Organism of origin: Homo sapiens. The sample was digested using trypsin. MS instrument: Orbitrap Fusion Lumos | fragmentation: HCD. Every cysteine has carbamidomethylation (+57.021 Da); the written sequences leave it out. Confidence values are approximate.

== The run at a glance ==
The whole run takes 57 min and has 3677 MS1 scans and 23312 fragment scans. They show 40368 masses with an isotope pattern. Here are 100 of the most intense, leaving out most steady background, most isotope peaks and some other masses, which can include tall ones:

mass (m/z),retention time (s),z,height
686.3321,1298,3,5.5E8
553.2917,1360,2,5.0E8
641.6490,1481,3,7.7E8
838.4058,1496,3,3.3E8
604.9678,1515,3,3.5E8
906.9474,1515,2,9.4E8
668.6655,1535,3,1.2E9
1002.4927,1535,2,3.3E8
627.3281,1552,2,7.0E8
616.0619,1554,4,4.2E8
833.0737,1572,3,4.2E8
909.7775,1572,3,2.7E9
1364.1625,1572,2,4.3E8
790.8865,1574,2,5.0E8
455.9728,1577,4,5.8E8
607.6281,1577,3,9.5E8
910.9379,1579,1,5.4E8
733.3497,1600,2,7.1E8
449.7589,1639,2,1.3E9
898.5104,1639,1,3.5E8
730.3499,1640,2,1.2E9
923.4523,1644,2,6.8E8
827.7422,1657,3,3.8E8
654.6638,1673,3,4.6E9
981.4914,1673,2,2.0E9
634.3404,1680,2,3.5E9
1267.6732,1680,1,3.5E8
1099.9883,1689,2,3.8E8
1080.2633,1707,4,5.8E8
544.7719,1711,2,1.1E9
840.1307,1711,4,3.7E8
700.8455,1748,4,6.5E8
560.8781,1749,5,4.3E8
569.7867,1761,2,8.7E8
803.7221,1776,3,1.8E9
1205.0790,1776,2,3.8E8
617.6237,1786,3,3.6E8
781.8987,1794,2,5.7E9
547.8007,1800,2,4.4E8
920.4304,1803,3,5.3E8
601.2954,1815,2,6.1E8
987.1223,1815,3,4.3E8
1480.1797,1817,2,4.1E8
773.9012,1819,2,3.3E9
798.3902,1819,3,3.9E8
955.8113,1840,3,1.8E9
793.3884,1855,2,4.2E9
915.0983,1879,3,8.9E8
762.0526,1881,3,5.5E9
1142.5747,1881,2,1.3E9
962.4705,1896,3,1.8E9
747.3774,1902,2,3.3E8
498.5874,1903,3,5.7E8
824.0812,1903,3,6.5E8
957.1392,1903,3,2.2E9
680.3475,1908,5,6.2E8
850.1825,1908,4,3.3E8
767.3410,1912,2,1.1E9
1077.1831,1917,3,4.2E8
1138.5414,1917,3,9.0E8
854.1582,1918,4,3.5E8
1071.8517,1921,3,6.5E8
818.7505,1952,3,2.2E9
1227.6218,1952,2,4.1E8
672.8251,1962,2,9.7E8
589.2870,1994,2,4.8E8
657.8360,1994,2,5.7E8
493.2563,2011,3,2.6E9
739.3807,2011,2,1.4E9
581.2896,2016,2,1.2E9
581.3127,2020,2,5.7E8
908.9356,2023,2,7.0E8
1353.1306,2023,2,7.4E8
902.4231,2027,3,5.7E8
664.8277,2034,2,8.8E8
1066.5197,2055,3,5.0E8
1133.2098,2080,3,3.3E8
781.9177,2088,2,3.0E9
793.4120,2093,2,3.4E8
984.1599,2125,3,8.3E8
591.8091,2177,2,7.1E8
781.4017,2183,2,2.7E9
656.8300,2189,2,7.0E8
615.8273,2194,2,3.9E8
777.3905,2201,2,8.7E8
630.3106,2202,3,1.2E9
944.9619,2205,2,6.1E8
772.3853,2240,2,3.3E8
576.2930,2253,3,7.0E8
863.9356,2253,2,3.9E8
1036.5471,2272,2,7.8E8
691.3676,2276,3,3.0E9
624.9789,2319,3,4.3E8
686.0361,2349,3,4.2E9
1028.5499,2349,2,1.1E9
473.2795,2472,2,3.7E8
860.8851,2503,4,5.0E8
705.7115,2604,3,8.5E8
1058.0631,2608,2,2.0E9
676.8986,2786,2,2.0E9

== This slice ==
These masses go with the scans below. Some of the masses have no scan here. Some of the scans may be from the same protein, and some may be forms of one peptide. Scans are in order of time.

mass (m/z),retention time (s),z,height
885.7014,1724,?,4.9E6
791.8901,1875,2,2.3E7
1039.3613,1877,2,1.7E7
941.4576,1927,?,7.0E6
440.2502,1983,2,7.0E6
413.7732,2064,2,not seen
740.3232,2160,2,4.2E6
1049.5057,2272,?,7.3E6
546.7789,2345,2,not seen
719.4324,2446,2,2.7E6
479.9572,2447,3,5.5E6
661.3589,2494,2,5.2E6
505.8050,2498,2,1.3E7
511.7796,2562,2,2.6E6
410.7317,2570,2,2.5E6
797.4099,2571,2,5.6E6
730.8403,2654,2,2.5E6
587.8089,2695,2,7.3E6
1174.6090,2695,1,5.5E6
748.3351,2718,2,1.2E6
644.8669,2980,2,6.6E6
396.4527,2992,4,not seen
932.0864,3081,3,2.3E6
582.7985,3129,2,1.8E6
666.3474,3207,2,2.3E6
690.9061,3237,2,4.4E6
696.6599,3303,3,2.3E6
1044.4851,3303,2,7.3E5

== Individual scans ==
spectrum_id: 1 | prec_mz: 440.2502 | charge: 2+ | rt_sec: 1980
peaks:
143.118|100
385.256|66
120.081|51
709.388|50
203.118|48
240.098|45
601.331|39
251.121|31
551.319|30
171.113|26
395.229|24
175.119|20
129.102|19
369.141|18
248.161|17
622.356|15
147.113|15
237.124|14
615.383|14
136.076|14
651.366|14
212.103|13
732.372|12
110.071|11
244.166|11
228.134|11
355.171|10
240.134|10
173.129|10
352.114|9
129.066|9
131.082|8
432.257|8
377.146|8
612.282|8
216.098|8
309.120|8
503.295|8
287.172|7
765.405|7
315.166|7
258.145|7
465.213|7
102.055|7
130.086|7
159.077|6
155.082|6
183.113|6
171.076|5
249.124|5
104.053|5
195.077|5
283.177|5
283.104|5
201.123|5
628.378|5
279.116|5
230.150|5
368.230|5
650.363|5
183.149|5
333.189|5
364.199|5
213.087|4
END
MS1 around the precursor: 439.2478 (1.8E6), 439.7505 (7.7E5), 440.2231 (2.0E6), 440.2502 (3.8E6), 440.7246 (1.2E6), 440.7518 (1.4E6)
Interpretation: GLSAGVFTK
Conf.: secure
Source protein: Aldehyde dehydrogenase 1A1 (ALDH1A1, P00352)
Peaks accounted for:
mz,ion
147.113,y(1)
248.161,y(2)
395.229,y(3)
551.319,y(5)
622.356,y(6)
709.388,y(7)
171.113,b(2)
258.145,b(3)
129.102,y(1)-H2O
130.086,y(1)-NH3
240.134,b(3)-H2O
143.118,a(2)
230.150,a(3)
216.098,int SAG
228.134,int AGV
315.166,int SAGV
120.081,F immonium

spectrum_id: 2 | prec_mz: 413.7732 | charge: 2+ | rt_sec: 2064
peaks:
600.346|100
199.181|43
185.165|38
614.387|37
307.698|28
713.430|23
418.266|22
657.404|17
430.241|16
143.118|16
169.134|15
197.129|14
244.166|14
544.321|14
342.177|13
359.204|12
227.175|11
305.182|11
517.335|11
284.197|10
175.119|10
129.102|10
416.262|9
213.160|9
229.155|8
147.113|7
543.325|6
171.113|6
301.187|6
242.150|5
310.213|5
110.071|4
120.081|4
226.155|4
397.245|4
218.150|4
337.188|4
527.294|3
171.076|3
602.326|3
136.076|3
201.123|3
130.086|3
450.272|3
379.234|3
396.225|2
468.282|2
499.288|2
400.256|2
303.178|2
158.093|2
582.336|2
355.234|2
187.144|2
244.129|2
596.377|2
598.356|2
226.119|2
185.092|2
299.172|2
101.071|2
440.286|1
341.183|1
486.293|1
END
Interpretation: LVPVLSAK
Conf.: secure
Source protein: Transaldolase (TALDO1, P37837)
Peaks accounted for:
mz,ion
147.113,y(1)
218.150,y(2)
305.182,y(3)
418.266,y(4)
517.335,y(5)
614.387,y(6)
307.698,y(6)²⁺
213.160,b(2)
310.213,b(3)
129.102,y(1)-H2O
130.086,y(1)-NH3
201.123,y(2)-NH3
400.256,y(4)-H2O
596.377,y(6)-H2O
185.165,a(2)
397.245,int PVLS
468.282,int PVLSA
Looks chimeric with: ILGLAPSR (2+), giving y(1) 175.119, b(2) 227.175, b(3) 284.197, y(3) 359.204, y(4) 430.241, y(5) 543.325, y(6) 600.346, y(7) 713.430

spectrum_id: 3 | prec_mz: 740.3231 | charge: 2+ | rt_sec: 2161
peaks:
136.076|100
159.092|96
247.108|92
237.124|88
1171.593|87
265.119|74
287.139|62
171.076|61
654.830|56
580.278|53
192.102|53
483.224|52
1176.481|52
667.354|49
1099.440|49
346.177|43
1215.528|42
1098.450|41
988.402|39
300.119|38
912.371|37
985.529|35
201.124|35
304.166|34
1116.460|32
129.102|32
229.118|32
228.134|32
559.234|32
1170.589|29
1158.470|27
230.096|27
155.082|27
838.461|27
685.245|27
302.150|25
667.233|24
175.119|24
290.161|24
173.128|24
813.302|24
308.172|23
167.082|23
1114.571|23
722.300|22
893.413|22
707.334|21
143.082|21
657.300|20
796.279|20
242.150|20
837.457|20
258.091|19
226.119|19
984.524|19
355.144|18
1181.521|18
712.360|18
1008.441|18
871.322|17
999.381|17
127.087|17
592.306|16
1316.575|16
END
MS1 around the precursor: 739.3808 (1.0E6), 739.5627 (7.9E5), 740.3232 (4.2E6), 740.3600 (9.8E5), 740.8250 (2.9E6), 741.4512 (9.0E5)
Interpretation: YTVQDESHSEWV
Conf.: secure
Source protein: Small ribosomal subunit protein RACK1 (RACK1, P63244)
Peaks accounted for:
mz,ion
304.166,y(2)
657.300,y(5)
988.402,y(8)
1116.460,y(9)
1215.528,y(10)
1316.575,y(11)
265.119,b(2)
1176.481,b(10)
1098.450,y(9)-H2O
1099.440,y(9)-NH3
247.108,b(2)-H2O
346.177,b(3)-H2O
1158.470,b(10)-H2O
237.124,a(2)
136.076,Y immonium
159.092,W immonium

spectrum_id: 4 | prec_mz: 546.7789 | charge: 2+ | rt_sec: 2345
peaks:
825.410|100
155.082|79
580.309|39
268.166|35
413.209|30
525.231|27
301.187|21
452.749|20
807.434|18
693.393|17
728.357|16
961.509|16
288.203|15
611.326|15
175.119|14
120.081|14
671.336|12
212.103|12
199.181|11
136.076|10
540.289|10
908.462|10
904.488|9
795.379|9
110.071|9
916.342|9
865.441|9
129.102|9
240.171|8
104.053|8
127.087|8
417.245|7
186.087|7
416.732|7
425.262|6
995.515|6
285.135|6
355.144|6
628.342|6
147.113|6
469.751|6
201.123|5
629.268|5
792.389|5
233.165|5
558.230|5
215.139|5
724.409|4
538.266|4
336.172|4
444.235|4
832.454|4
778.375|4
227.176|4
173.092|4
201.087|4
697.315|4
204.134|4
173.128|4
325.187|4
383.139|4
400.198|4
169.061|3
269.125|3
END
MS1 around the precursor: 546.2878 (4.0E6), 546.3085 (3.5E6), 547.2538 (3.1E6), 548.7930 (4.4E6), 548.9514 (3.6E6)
Interpretation: MGPNIYELR
Conf.: secure
Source protein: Protein NipSnap homolog 1 (NIPSNAP1, Q9BPW8)
Peaks accounted for:
mz,ion
175.119,y(1)
288.203,y(2)
417.245,y(3)
580.309,y(4)
693.393,y(5)
807.434,y(6)
904.488,y(7)
452.749,y(7)²⁺
961.509,y(8)
444.235,y(7)-NH3²⁺
383.139,b(4)-NH3
538.266,parent-NH3²⁺
269.125,int GPN
325.187,int PNI
104.053,M immonium
136.076,Y immonium

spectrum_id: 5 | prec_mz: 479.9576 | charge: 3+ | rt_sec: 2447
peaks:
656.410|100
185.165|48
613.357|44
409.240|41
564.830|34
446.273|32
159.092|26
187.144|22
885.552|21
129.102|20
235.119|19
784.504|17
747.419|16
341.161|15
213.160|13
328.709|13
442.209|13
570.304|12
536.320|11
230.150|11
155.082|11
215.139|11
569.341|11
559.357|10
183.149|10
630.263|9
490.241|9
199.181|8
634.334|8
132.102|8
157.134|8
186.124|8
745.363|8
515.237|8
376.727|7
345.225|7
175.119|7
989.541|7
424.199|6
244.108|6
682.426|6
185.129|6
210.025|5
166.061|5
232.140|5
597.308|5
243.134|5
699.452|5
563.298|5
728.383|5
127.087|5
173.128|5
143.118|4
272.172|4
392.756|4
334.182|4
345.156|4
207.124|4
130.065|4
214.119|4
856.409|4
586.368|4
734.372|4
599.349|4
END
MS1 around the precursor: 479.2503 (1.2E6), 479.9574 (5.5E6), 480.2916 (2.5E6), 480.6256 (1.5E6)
Interpretation: LVPGWTKPITIGR
Conf.: secure
Source protein: Isocitrate dehydrogenase [NADP], mitochondrial (IDH2, P48735)
Peaks accounted for:
mz,ion
175.119,y(1)
232.140,y(2)
345.225,y(3)
446.273,y(4)
559.357,y(5)
656.410,y(6)
328.709,y(6)²⁺
784.504,y(7)
392.756,y(7)²⁺
885.552,y(8)
536.320,y(9)²⁺
564.830,y(10)²⁺
613.357,y(11)²⁺
409.240,y(11)³⁺
213.160,b(2)
185.165,a(2)
127.087,int PG-CO
155.082,int PG
187.144,int IT-CO
215.139,int IT
230.150,int TK
244.108,int GW
341.161,int PGW
345.156,int GWT
442.209,int PGWT
570.304,int PGWTK
159.092,W immonium

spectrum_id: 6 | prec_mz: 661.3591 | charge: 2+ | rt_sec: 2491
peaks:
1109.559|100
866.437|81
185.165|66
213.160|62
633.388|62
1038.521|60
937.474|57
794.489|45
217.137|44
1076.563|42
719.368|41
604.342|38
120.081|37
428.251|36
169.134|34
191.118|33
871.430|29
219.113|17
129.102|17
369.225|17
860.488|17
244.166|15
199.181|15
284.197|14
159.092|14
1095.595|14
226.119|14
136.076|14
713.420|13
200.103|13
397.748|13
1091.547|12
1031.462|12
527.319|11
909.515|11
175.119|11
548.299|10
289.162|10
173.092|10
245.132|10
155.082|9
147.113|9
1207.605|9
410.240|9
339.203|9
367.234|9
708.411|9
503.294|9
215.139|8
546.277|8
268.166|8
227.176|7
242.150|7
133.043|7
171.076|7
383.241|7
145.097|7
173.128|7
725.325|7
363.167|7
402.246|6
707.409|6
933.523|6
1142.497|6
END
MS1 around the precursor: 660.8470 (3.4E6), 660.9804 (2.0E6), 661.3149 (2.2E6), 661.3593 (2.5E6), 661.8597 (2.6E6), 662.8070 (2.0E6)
Interpretation: VLATAFDTTLGGR
Conf.: secure
Source protein: Heat shock 70 kDa protein 4 (HSPA4, P34932)
Peaks accounted for:
mz,ion
175.119,y(1)
289.162,y(3)
402.246,y(4)
503.294,y(5)
604.342,y(6)
719.368,y(7)
866.437,y(8)
937.474,y(9)
1038.521,y(10)
1109.559,y(11)
213.160,b(2)
284.197,b(3)
1091.547,y(11)-H2O
546.277,y(11)-H2O²⁺
367.234,b(4)-H2O
185.165,a(2)
145.097,int AT-CO
155.082,int AT-H2O
173.092,int AT
191.118,int AF-CO
215.139,int TL
219.113,int AF
120.081,F immonium
Looks chimeric with: IMNTFSVVPSPK (2+), giving y(1) 147.113, y(2) 244.166, b(2) 245.132, y(4) 428.251, y(5) 527.319, y(7) 713.420, y(8) 860.488

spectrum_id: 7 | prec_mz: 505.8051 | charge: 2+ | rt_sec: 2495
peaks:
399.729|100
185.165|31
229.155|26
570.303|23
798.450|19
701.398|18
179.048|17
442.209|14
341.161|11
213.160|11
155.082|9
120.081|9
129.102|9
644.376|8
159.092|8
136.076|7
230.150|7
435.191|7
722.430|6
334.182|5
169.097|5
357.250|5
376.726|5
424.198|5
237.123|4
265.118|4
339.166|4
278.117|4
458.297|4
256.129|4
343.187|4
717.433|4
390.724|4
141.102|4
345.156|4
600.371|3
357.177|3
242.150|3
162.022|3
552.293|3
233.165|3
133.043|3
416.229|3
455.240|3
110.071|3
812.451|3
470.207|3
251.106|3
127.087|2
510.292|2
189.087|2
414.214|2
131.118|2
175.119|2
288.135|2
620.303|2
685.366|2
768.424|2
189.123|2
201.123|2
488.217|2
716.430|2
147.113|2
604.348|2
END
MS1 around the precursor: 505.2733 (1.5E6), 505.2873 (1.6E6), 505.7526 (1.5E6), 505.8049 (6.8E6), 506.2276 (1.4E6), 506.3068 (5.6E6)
Against scan 5, the neutral mass is about 427.26 Da lighter. Shared peaks include that scan's b(2). Shifted by that mass, divided by the ion's charge: scan 5's y(6) to 229.155 (y(2) here), y(7) to 357.250 (y(3) here), y(8) to 458.297 (y(4) here), y(11)²⁺ to 399.729 (y(7)²⁺ here).
Interpretation: LVPGWTKPI
Conf.: secure
Source protein: Isocitrate dehydrogenase [NADP], mitochondrial (IDH2, P48735)
Peaks accounted for:
mz,ion
229.155,y(2)
357.250,y(3)
458.297,y(4)
644.376,y(5)
701.398,y(6)
798.450,y(7)
399.729,y(7)²⁺
213.160,b(2)
390.724,y(7)-H2O²⁺
185.165,a(2)
127.087,int PG-CO
155.082,int PG
230.150,int TK
288.135,int WT
341.161,int PGW
345.156,int GWT
416.229,int WTK
442.209,int PGWT
570.303,int PGWTK
159.092,W immonium

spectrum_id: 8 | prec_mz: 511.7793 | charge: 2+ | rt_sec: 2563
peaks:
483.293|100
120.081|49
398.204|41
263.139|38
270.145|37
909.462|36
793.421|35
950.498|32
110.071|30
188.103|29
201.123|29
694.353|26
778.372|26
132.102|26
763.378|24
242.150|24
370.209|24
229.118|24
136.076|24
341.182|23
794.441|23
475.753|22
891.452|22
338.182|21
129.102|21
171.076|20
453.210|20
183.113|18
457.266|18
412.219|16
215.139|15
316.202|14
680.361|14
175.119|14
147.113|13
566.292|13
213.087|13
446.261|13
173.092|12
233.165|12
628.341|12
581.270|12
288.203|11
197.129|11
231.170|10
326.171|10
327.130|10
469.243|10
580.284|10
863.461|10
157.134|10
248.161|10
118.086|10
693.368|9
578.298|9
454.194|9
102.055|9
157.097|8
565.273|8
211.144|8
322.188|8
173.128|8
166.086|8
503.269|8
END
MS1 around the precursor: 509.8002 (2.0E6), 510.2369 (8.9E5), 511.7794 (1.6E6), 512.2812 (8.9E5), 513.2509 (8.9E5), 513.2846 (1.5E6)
Interpretation: LDSLHPDLI
Conf.: secure
Source protein: Coronin-1B (CORO1B, Q9BR76)
Peaks accounted for:
mz,ion
132.102,y(1)
457.266,y(4)
794.441,y(7)
909.462,y(8)
229.118,b(2)
566.292,b(5)
778.372,b(7)
891.452,b(8)
201.123,a(2)
863.461,a(8)
503.269,parent-NH3²⁺
326.171,int PDL
338.182,int SLH
453.210,int DSLH
110.071,H immonium

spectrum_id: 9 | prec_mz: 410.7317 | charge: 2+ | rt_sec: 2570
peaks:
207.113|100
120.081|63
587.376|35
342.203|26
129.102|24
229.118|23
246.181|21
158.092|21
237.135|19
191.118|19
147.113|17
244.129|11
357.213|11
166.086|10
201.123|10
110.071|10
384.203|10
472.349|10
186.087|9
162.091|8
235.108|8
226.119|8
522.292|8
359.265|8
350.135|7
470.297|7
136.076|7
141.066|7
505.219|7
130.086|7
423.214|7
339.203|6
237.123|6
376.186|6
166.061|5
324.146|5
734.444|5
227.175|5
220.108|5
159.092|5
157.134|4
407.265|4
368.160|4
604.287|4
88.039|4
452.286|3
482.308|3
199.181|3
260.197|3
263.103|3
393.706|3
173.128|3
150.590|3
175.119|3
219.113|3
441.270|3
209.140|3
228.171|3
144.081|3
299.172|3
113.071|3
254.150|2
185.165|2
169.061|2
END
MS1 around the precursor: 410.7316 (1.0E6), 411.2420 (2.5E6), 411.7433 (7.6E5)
Interpretation: NAEVFLK
Conf.: outside chance
Other possibilities: AGGEFLVK (outside chance)
Peaks accounted for under the best match:
mz,ion
147.113,y(1)
260.197,y(2)
407.265,y(3)
186.087,b(2)
129.102,y(1)-H2O
130.086,y(1)-NH3
169.061,b(2)-NH3
158.092,a(2)
120.081,F immonium

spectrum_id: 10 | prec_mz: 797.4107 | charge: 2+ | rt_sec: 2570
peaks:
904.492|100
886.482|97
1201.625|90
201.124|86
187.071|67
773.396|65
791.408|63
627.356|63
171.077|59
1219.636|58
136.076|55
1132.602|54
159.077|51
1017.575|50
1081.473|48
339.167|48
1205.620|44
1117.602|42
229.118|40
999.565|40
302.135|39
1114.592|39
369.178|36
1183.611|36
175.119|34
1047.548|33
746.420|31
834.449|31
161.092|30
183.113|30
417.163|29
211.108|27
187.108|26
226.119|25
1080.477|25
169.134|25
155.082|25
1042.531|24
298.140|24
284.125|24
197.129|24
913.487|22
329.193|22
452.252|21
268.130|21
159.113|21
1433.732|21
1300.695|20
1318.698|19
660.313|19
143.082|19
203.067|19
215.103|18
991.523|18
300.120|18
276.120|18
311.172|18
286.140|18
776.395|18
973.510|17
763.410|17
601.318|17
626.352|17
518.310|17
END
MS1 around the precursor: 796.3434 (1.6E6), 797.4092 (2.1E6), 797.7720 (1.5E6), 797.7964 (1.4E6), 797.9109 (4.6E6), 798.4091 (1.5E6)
Interpretation: EVGTPHGIILDSVDAA
Conf.: secure
Source protein: Hemopexin (HPX, P02790)
Peaks accounted for:
mz,ion
161.092,y(2)
276.120,y(3)
229.118,b(2)
286.140,b(3)
791.408,b(8)
904.492,b(9)
1017.575,b(10)
1132.602,b(11)
1219.636,b(12)
1318.698,b(13)
1433.732,b(14)
143.082,y(2)-H2O
211.108,b(2)-H2O
268.130,b(3)-H2O
369.178,b(4)-H2O
660.313,b(7)-H2O
773.396,b(8)-H2O
886.482,b(9)-H2O
999.565,b(10)-H2O
1114.592,b(11)-H2O
1201.625,b(12)-H2O
601.318,b(12)-H2O²⁺
1300.695,b(13)-H2O
201.124,a(2)
763.410,a(8)
159.077,int GT
159.113,int SV-CO
187.071,int DA
187.108,int SV
203.067,int DS
215.103,int VD
284.125,int DSV-H2O
302.135,int DSV
417.163,int DSVD
518.310,int PHGII

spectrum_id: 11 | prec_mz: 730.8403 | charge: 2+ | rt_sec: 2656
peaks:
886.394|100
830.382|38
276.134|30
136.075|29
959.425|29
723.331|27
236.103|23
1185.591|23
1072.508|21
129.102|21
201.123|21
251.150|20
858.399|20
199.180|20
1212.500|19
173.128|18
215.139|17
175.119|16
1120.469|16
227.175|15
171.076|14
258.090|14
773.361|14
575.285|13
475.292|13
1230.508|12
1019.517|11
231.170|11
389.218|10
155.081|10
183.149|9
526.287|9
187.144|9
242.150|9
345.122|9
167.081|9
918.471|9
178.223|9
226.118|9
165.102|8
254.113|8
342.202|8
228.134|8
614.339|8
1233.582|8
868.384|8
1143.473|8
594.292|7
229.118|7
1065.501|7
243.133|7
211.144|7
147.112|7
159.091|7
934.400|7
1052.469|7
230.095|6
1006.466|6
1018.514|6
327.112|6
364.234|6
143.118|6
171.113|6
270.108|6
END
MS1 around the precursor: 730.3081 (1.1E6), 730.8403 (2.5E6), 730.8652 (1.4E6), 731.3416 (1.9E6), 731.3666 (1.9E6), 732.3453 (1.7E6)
Interpretation: LHLDEDYPCSLV
Conf.: secure
Source protein: Protein NipSnap homolog 1 (NIPSNAP1, Q9BPW8)
Peaks accounted for:
mz,ion
231.170,y(2)
575.285,y(5)
251.150,b(2)
364.234,b(3)
723.331,b(6)
886.394,b(7)
1143.473,b(9)
1230.508,b(10)
868.384,b(7)-H2O
1212.500,b(10)-H2O
858.399,a(7)
327.112,int PCS-H2O
345.122,int PCS
136.075,Y immonium

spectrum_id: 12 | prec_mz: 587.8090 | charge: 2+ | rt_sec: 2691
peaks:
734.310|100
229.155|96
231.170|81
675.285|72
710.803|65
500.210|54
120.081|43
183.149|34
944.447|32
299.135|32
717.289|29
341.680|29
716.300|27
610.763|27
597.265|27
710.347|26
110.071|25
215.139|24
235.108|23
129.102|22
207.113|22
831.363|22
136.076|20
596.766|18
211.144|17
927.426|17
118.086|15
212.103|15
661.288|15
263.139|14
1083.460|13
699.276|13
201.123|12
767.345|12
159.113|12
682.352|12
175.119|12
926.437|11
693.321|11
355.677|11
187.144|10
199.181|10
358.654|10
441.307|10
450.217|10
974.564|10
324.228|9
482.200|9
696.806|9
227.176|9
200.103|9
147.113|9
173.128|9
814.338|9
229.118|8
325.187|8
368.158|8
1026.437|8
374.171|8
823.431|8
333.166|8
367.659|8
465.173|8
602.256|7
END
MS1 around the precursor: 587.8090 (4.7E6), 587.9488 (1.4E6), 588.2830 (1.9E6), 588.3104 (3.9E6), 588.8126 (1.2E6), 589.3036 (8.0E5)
Interpretation: FSPNSSNPIIV
Conf.: secure
Source protein: Small ribosomal subunit protein RACK1 (RACK1, P63244)
Peaks accounted for:
mz,ion
118.086,y(1)
231.170,y(2)
441.307,y(4)
235.108,b(2)
734.310,b(7)
831.363,b(8)
944.447,b(9)
602.256,b(6)-H2O
716.300,b(7)-H2O
717.289,b(7)-NH3
814.338,b(8)-NH3
926.437,b(9)-H2O
927.426,b(9)-NH3
207.113,a(2)
299.135,int SPN
324.228,int PII
325.187,int NPI
500.210,int PNSSN
597.265,int PNSSNP
120.081,F immonium

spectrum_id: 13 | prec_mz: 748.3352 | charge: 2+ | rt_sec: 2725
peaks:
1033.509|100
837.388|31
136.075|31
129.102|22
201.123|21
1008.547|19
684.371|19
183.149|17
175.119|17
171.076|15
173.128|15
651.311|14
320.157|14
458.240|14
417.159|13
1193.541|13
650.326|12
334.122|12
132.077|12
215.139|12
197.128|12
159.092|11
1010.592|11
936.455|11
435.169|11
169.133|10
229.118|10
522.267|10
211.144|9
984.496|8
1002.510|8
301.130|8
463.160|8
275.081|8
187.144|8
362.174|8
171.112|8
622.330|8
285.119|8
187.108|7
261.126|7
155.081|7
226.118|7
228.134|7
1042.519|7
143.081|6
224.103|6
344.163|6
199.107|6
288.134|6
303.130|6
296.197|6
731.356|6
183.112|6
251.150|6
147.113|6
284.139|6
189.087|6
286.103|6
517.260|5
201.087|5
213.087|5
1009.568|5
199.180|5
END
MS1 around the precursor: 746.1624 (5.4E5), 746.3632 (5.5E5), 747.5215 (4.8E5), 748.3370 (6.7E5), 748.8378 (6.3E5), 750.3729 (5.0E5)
Interpretation: STNCPVWEEAFR
Conf.: secure
Source protein: Extended synaptotagmin-1 (ESYT1, Q9BSJ8)
Peaks accounted for:
mz,ion
175.119,y(1)
522.267,y(4)
651.311,y(5)
837.388,y(6)
936.455,y(7)
1033.509,y(8)
517.260,y(8)²⁺
1193.541,y(9)
189.087,b(2)
303.130,b(3)
463.160,b(4)
171.076,b(2)-H2O
285.119,b(3)-H2O
286.103,b(3)-NH3
159.092,W immonium

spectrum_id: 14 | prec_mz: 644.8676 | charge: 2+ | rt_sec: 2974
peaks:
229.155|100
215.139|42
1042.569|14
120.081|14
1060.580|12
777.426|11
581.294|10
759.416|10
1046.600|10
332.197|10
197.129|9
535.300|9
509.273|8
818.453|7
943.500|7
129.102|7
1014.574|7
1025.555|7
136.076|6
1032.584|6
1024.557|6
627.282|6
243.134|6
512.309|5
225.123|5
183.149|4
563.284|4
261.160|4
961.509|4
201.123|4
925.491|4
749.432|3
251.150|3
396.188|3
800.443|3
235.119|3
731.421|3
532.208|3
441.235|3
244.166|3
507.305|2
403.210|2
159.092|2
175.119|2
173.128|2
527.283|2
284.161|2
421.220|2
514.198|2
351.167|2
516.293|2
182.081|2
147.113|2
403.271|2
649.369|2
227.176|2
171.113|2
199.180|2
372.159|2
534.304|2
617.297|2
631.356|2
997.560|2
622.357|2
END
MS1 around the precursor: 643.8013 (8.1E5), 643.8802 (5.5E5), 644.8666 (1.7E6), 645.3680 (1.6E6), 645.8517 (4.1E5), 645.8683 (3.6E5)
Interpretation: EIGNLLHPSVPI
Conf.: secure
Source protein: Serine--tRNA ligase, cytoplasmic (SARS1, P49591)
Peaks accounted for:
mz,ion
229.155,y(2)
512.309,y(5)
649.369,y(6)
1046.600,y(10)
243.134,b(2)
527.283,b(5)
777.426,b(7)
961.509,b(9)
1060.580,b(10)
631.356,y(6)-H2O
225.123,b(2)-H2O
396.188,b(4)-H2O
509.273,b(5)-H2O
622.357,b(6)-H2O
759.416,b(7)-H2O
943.500,b(9)-H2O
1042.569,b(10)-H2O
215.139,a(2)
749.432,a(7)
1032.584,a(10)
171.113,int IG
197.129,int VP
199.180,int LL-CO
227.176,int LL
235.119,int HP
251.150,int LH
284.161,int PSV
421.220,int HPSV

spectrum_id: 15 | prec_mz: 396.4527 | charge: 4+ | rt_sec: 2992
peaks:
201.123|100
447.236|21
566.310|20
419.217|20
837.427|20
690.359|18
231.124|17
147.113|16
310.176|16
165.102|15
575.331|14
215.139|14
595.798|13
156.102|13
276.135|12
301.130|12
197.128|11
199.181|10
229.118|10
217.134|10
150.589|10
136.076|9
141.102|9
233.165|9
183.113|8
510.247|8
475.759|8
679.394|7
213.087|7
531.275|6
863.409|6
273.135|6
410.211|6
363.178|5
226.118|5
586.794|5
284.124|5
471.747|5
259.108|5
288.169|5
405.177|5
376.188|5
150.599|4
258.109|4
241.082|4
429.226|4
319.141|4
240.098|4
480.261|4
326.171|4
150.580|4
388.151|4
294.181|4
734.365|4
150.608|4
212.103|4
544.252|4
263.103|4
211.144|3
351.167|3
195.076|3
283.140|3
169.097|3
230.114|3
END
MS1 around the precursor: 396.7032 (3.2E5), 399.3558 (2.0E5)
Interpretation: DIFQEIFDKHYK
Conf.: secure
Source protein: Isocitrate dehydrogenase [NADP], mitochondrial (IDH2, P48735)
Peaks accounted for:
mz,ion
147.113,y(1)
310.176,y(2)
447.236,y(3)
575.331,y(4)
288.169,y(4)²⁺
690.359,y(5)
837.427,y(6)
419.217,y(6)²⁺
475.759,y(7)²⁺
229.118,b(2)
376.188,b(3)
429.226,y(3)-H2O
410.211,y(6)-H2O²⁺
531.275,y(8)-H2O²⁺
595.798,y(9)-NH3²⁺
201.123,a(2)
230.114,int QE-CO
240.098,int QE-H2O
258.109,int QE
263.103,int FD
273.135,int HY-CO
276.135,int FQ
301.130,int HY
405.177,int FQE
544.252,int DKHY
136.076,Y immonium

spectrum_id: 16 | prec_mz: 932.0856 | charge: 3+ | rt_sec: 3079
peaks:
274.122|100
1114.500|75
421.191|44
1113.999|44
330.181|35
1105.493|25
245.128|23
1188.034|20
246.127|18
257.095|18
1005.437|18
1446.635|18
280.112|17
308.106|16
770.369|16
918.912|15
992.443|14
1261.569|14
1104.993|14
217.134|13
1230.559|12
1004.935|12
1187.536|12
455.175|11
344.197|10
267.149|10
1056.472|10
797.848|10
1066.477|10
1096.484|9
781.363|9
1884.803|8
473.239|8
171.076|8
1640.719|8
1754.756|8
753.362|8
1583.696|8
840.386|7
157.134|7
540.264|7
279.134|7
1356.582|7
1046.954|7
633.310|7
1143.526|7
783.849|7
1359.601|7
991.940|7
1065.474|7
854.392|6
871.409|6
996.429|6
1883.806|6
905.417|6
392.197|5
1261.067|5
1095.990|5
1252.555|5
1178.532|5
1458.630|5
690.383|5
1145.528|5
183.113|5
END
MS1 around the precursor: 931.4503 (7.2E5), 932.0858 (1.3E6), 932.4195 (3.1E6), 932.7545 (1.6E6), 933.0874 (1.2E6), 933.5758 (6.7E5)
Interpretation: LCFFPFVENGHSESSGQTHLEGDTV
Conf.: secure
Source protein: Complement factor H-related protein 1 (CFHR1, Q03591) (or a close relative)
Peaks accounted for:
mz,ion
633.310,y(6)
770.369,y(7)
871.409,y(8)
1143.526,y(11)
1230.559,y(12)
1359.601,y(13)
1446.635,y(14)
1583.696,y(15)
1640.719,y(16)
1754.756,y(17)
1883.806,y(18)
991.940,y(19)²⁺
1065.474,y(20)²⁺
1113.999,y(21)²⁺
1187.536,y(22)²⁺
1261.067,y(23)²⁺
274.122,b(2)
421.191,b(3)
1056.472,y(20)-H2O²⁺
1104.993,y(21)-H2O²⁺
1105.493,y(21)-NH3²⁺
1178.532,y(22)-H2O²⁺
1252.555,y(23)-NH3²⁺
246.127,a(2)
217.134,int FP-CO
245.128,int FP
280.112,int CF-CO
308.106,int CF
344.197,int PFV
392.197,int FFP
455.175,int CFF
473.239,int PFVE
992.443,y(19)²⁺ 13C
1114.500,y(21)²⁺ 13C
1188.034,y(22)²⁺ 13C
1261.569,y(23)²⁺ 13C
1884.803,y(18) 13C

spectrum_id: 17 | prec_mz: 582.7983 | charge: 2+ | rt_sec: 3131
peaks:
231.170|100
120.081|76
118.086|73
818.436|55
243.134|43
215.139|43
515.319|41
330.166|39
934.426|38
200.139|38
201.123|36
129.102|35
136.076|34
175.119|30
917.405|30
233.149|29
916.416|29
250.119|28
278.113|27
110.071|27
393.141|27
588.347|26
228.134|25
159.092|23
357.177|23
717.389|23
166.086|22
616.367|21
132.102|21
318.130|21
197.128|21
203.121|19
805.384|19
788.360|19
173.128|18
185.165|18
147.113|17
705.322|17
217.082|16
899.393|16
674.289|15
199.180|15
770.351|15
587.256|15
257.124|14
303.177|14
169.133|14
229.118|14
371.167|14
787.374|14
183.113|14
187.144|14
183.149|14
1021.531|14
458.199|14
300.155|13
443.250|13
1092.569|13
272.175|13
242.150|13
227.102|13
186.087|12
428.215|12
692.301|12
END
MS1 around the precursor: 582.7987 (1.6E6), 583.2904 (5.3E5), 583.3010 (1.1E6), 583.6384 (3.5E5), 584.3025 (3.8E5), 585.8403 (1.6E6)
Interpretation: AGQNSFSLELV
Conf.: secure
Source protein: Palladin (PALLD, Q8WX93)
Peaks accounted for:
mz,ion
118.086,y(1)
231.170,y(2)
257.124,b(3)
371.167,b(4)
458.199,b(5)
692.301,b(7)
805.384,b(8)
934.426,b(9)
587.256,b(6)-H2O
674.289,b(7)-H2O
787.374,b(8)-H2O
788.360,b(8)-NH3
916.416,b(9)-H2O
917.405,b(9)-NH3
330.166,int SLE
443.250,int SLEL
120.081,F immonium

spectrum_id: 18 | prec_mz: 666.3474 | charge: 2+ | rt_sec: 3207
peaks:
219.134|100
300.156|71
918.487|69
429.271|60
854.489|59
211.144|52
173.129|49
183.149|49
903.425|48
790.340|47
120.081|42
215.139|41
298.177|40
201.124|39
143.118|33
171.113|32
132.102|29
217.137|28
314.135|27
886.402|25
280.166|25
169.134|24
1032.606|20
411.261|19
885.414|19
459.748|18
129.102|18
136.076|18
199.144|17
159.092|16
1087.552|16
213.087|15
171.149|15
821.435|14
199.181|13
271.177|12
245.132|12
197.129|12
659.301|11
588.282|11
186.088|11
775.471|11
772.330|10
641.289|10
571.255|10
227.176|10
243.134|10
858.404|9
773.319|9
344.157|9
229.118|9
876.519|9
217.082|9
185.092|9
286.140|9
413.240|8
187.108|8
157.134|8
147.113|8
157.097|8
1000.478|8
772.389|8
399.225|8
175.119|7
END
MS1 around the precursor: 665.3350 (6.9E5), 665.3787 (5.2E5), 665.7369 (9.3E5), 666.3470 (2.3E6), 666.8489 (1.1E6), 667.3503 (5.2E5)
Interpretation: LMSANASDLPLSI
Conf.: secure
Source protein: Heat shock 70 kDa protein 4 (HSPA4, P34932)
Peaks accounted for:
mz,ion
132.102,y(1)
219.134,y(2)
429.271,y(4)
245.132,b(2)
588.282,b(6)
790.340,b(8)
903.425,b(9)
1000.478,b(10)
201.124,y(2)-H2O
411.261,y(4)-H2O
571.255,b(6)-NH3
772.330,b(8)-H2O
773.319,b(8)-NH3
885.414,b(9)-H2O
886.402,b(9)-NH3
217.137,a(2)
280.166,int PLS-H2O
298.177,int PLS
344.157,int SANA

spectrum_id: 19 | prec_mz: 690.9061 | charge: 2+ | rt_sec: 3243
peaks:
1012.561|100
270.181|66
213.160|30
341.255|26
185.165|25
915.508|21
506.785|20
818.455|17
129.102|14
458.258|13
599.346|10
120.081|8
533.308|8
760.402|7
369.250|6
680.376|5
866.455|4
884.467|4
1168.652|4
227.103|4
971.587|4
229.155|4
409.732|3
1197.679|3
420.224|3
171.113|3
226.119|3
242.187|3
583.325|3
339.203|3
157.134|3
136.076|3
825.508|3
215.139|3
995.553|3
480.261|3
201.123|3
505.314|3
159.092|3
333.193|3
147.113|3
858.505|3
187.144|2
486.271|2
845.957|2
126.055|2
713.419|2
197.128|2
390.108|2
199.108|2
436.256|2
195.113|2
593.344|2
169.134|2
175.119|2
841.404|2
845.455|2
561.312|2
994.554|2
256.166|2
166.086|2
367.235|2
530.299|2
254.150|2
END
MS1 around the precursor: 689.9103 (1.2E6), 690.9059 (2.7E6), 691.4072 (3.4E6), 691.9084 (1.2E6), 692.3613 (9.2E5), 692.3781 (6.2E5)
Interpretation: VLGVPPPQIFWK
Conf.: secure
Source protein: Palladin (PALLD, Q8WX93)
Peaks accounted for:
mz,ion
147.113,y(1)
333.193,y(2)
480.261,y(3)
593.344,y(4)
818.455,y(6)
409.732,y(6)²⁺
915.508,y(7)
458.258,y(7)²⁺
1012.561,y(8)
506.785,y(8)²⁺
1168.652,y(10)
213.160,b(2)
270.181,b(3)
369.250,b(4)
129.102,y(1)-H2O
185.165,a(2)
242.187,a(3)
341.255,a(4)
169.134,int VP-CO
171.113,int LG
195.113,int PP
197.128,int VP
226.119,int PQ
254.150,int GVP
339.203,int PQI
367.235,int LGVP
420.224,int PPPQ
436.256,int PPQI
486.271,int PQIF
533.308,int PPPQI
583.325,int PPQIF
680.376,int PPPQIF
120.081,F immonium
159.092,W immonium

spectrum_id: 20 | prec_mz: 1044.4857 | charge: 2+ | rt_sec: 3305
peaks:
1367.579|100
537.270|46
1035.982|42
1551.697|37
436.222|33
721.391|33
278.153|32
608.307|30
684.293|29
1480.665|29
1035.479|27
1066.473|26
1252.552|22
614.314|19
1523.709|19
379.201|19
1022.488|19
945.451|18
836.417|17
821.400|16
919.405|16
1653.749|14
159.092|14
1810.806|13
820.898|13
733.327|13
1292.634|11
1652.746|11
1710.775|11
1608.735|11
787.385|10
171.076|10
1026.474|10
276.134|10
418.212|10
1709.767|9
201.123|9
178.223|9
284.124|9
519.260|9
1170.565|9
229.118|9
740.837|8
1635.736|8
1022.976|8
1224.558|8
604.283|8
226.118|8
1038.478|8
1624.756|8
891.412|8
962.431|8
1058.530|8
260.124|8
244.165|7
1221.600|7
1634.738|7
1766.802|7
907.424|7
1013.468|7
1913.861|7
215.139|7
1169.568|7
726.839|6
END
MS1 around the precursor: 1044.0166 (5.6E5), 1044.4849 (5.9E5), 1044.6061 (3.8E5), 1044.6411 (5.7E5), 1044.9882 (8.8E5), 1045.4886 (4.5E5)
Interpretation: FQGDREWFWDLATGTMK
Conf.: secure
Source protein: Hemopexin (HPX, P02790)
Peaks accounted for:
mz,ion
278.153,y(2)
379.201,y(3)
436.222,y(4)
537.270,y(5)
608.307,y(6)
721.391,y(7)
836.417,y(8)
1022.488,y(9)
1169.568,y(10)
820.898,y(13)²⁺
276.134,b(2)
604.283,b(5)
733.327,b(6)
919.405,b(7)
1066.473,b(8)
1252.552,b(9)
1367.579,b(10)
684.293,b(10)²⁺
1480.665,b(11)
740.837,b(11)²⁺
1551.697,b(12)
1652.746,b(13)
1709.767,b(14)
1810.806,b(15)
418.212,y(4)-H2O
519.260,y(5)-H2O
1634.738,b(13)-H2O
962.431,b(16)-H2O²⁺
891.412,a(7)
1038.478,a(8)
1224.558,a(9)
1523.709,a(12)
1624.756,a(13)
1035.479,parent-H2O²⁺
201.123,int DL-CO
229.118,int DL
260.124,int TGT
159.092,W immonium
821.400,y(13)²⁺ 13C
1035.982,parent-H2O²⁺ 13C
1170.565,y(10) 13C
1635.736,b(13)-H2O 13C
1653.749,b(13) 13C
1710.775,b(14) 13C

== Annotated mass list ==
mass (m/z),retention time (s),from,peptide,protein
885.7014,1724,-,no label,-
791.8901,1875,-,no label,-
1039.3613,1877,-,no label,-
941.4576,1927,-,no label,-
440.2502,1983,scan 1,GLSAGVFTK,ALDH1A1
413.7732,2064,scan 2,LVPVLSAK,TALDO1
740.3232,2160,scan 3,YTVQDESHSEWV,RACK1
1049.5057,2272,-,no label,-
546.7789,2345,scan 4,MGPNIYELR,NIPSNAP1
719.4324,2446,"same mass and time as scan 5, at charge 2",LVPGWTKPITIGR,IDH2
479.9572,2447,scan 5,LVPGWTKPITIGR,IDH2
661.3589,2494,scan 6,VLATAFDTTLGGR,HSPA4
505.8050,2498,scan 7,LVPGWTKPI,IDH2
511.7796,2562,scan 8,LDSLHPDLI,CORO1B
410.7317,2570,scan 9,NAEVFLK (only a guess),-
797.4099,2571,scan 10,EVGTPHGIILDSVDAA,HPX
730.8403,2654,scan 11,LHLDEDYPCSLV,NIPSNAP1
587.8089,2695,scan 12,FSPNSSNPIIV,RACK1
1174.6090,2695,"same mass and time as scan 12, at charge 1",FSPNSSNPIIV,RACK1
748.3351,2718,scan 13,STNCPVWEEAFR,ESYT1
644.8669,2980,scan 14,EIGNLLHPSVPI,SARS1
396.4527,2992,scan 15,DIFQEIFDKHYK,IDH2
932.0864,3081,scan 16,LCFFPFVENGHSESSGQTHLEGDTV,CFHR1 (or a close relative)
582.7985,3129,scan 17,AGQNSFSLELV,PALLD
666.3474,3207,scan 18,LMSANASDLPLSI,HSPA4
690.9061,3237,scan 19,VLGVPPPQIFWK,PALLD
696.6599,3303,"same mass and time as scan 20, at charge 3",FQGDREWFWDLATGTMK,HPX
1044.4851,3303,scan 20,FQGDREWFWDLATGTMK,HPX

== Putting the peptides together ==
- Scans 3 and 12: 2 peptides of Small ribosomal subunit protein RACK1 (RACK1, P63244). These scans cover residues 140-151 and 156-166 of its 317 residues.
- Scans 4 and 11: 2 peptides of Protein NipSnap homolog 1 (NIPSNAP1, Q9BPW8). These scans cover residues 98-109 and 180-188 of its 284 residues.
- Scans 5, 7 and 15: 3 peptides of Isocitrate dehydrogenase [NADP], mitochondrial (IDH2, P48735). These scans cover residues 160-172 and 264-275 of its 452 residues.
- Scans 6 and 18: 2 peptides of Heat shock 70 kDa protein 4 (HSPA4, P34932). These scans cover residues 222-234 and 276-288 of its 840 residues.
- Scans 10 and 20: 2 peptides of Hemopexin (HPX, P02790). These scans cover residues 162-178 and 348-363 of its 462 residues.
- Scans 17 and 19: 2 peptides of Palladin (PALLD, Q8WX93). These scans cover residues 1214-1224 and 1257-1268 of its 1383 residues.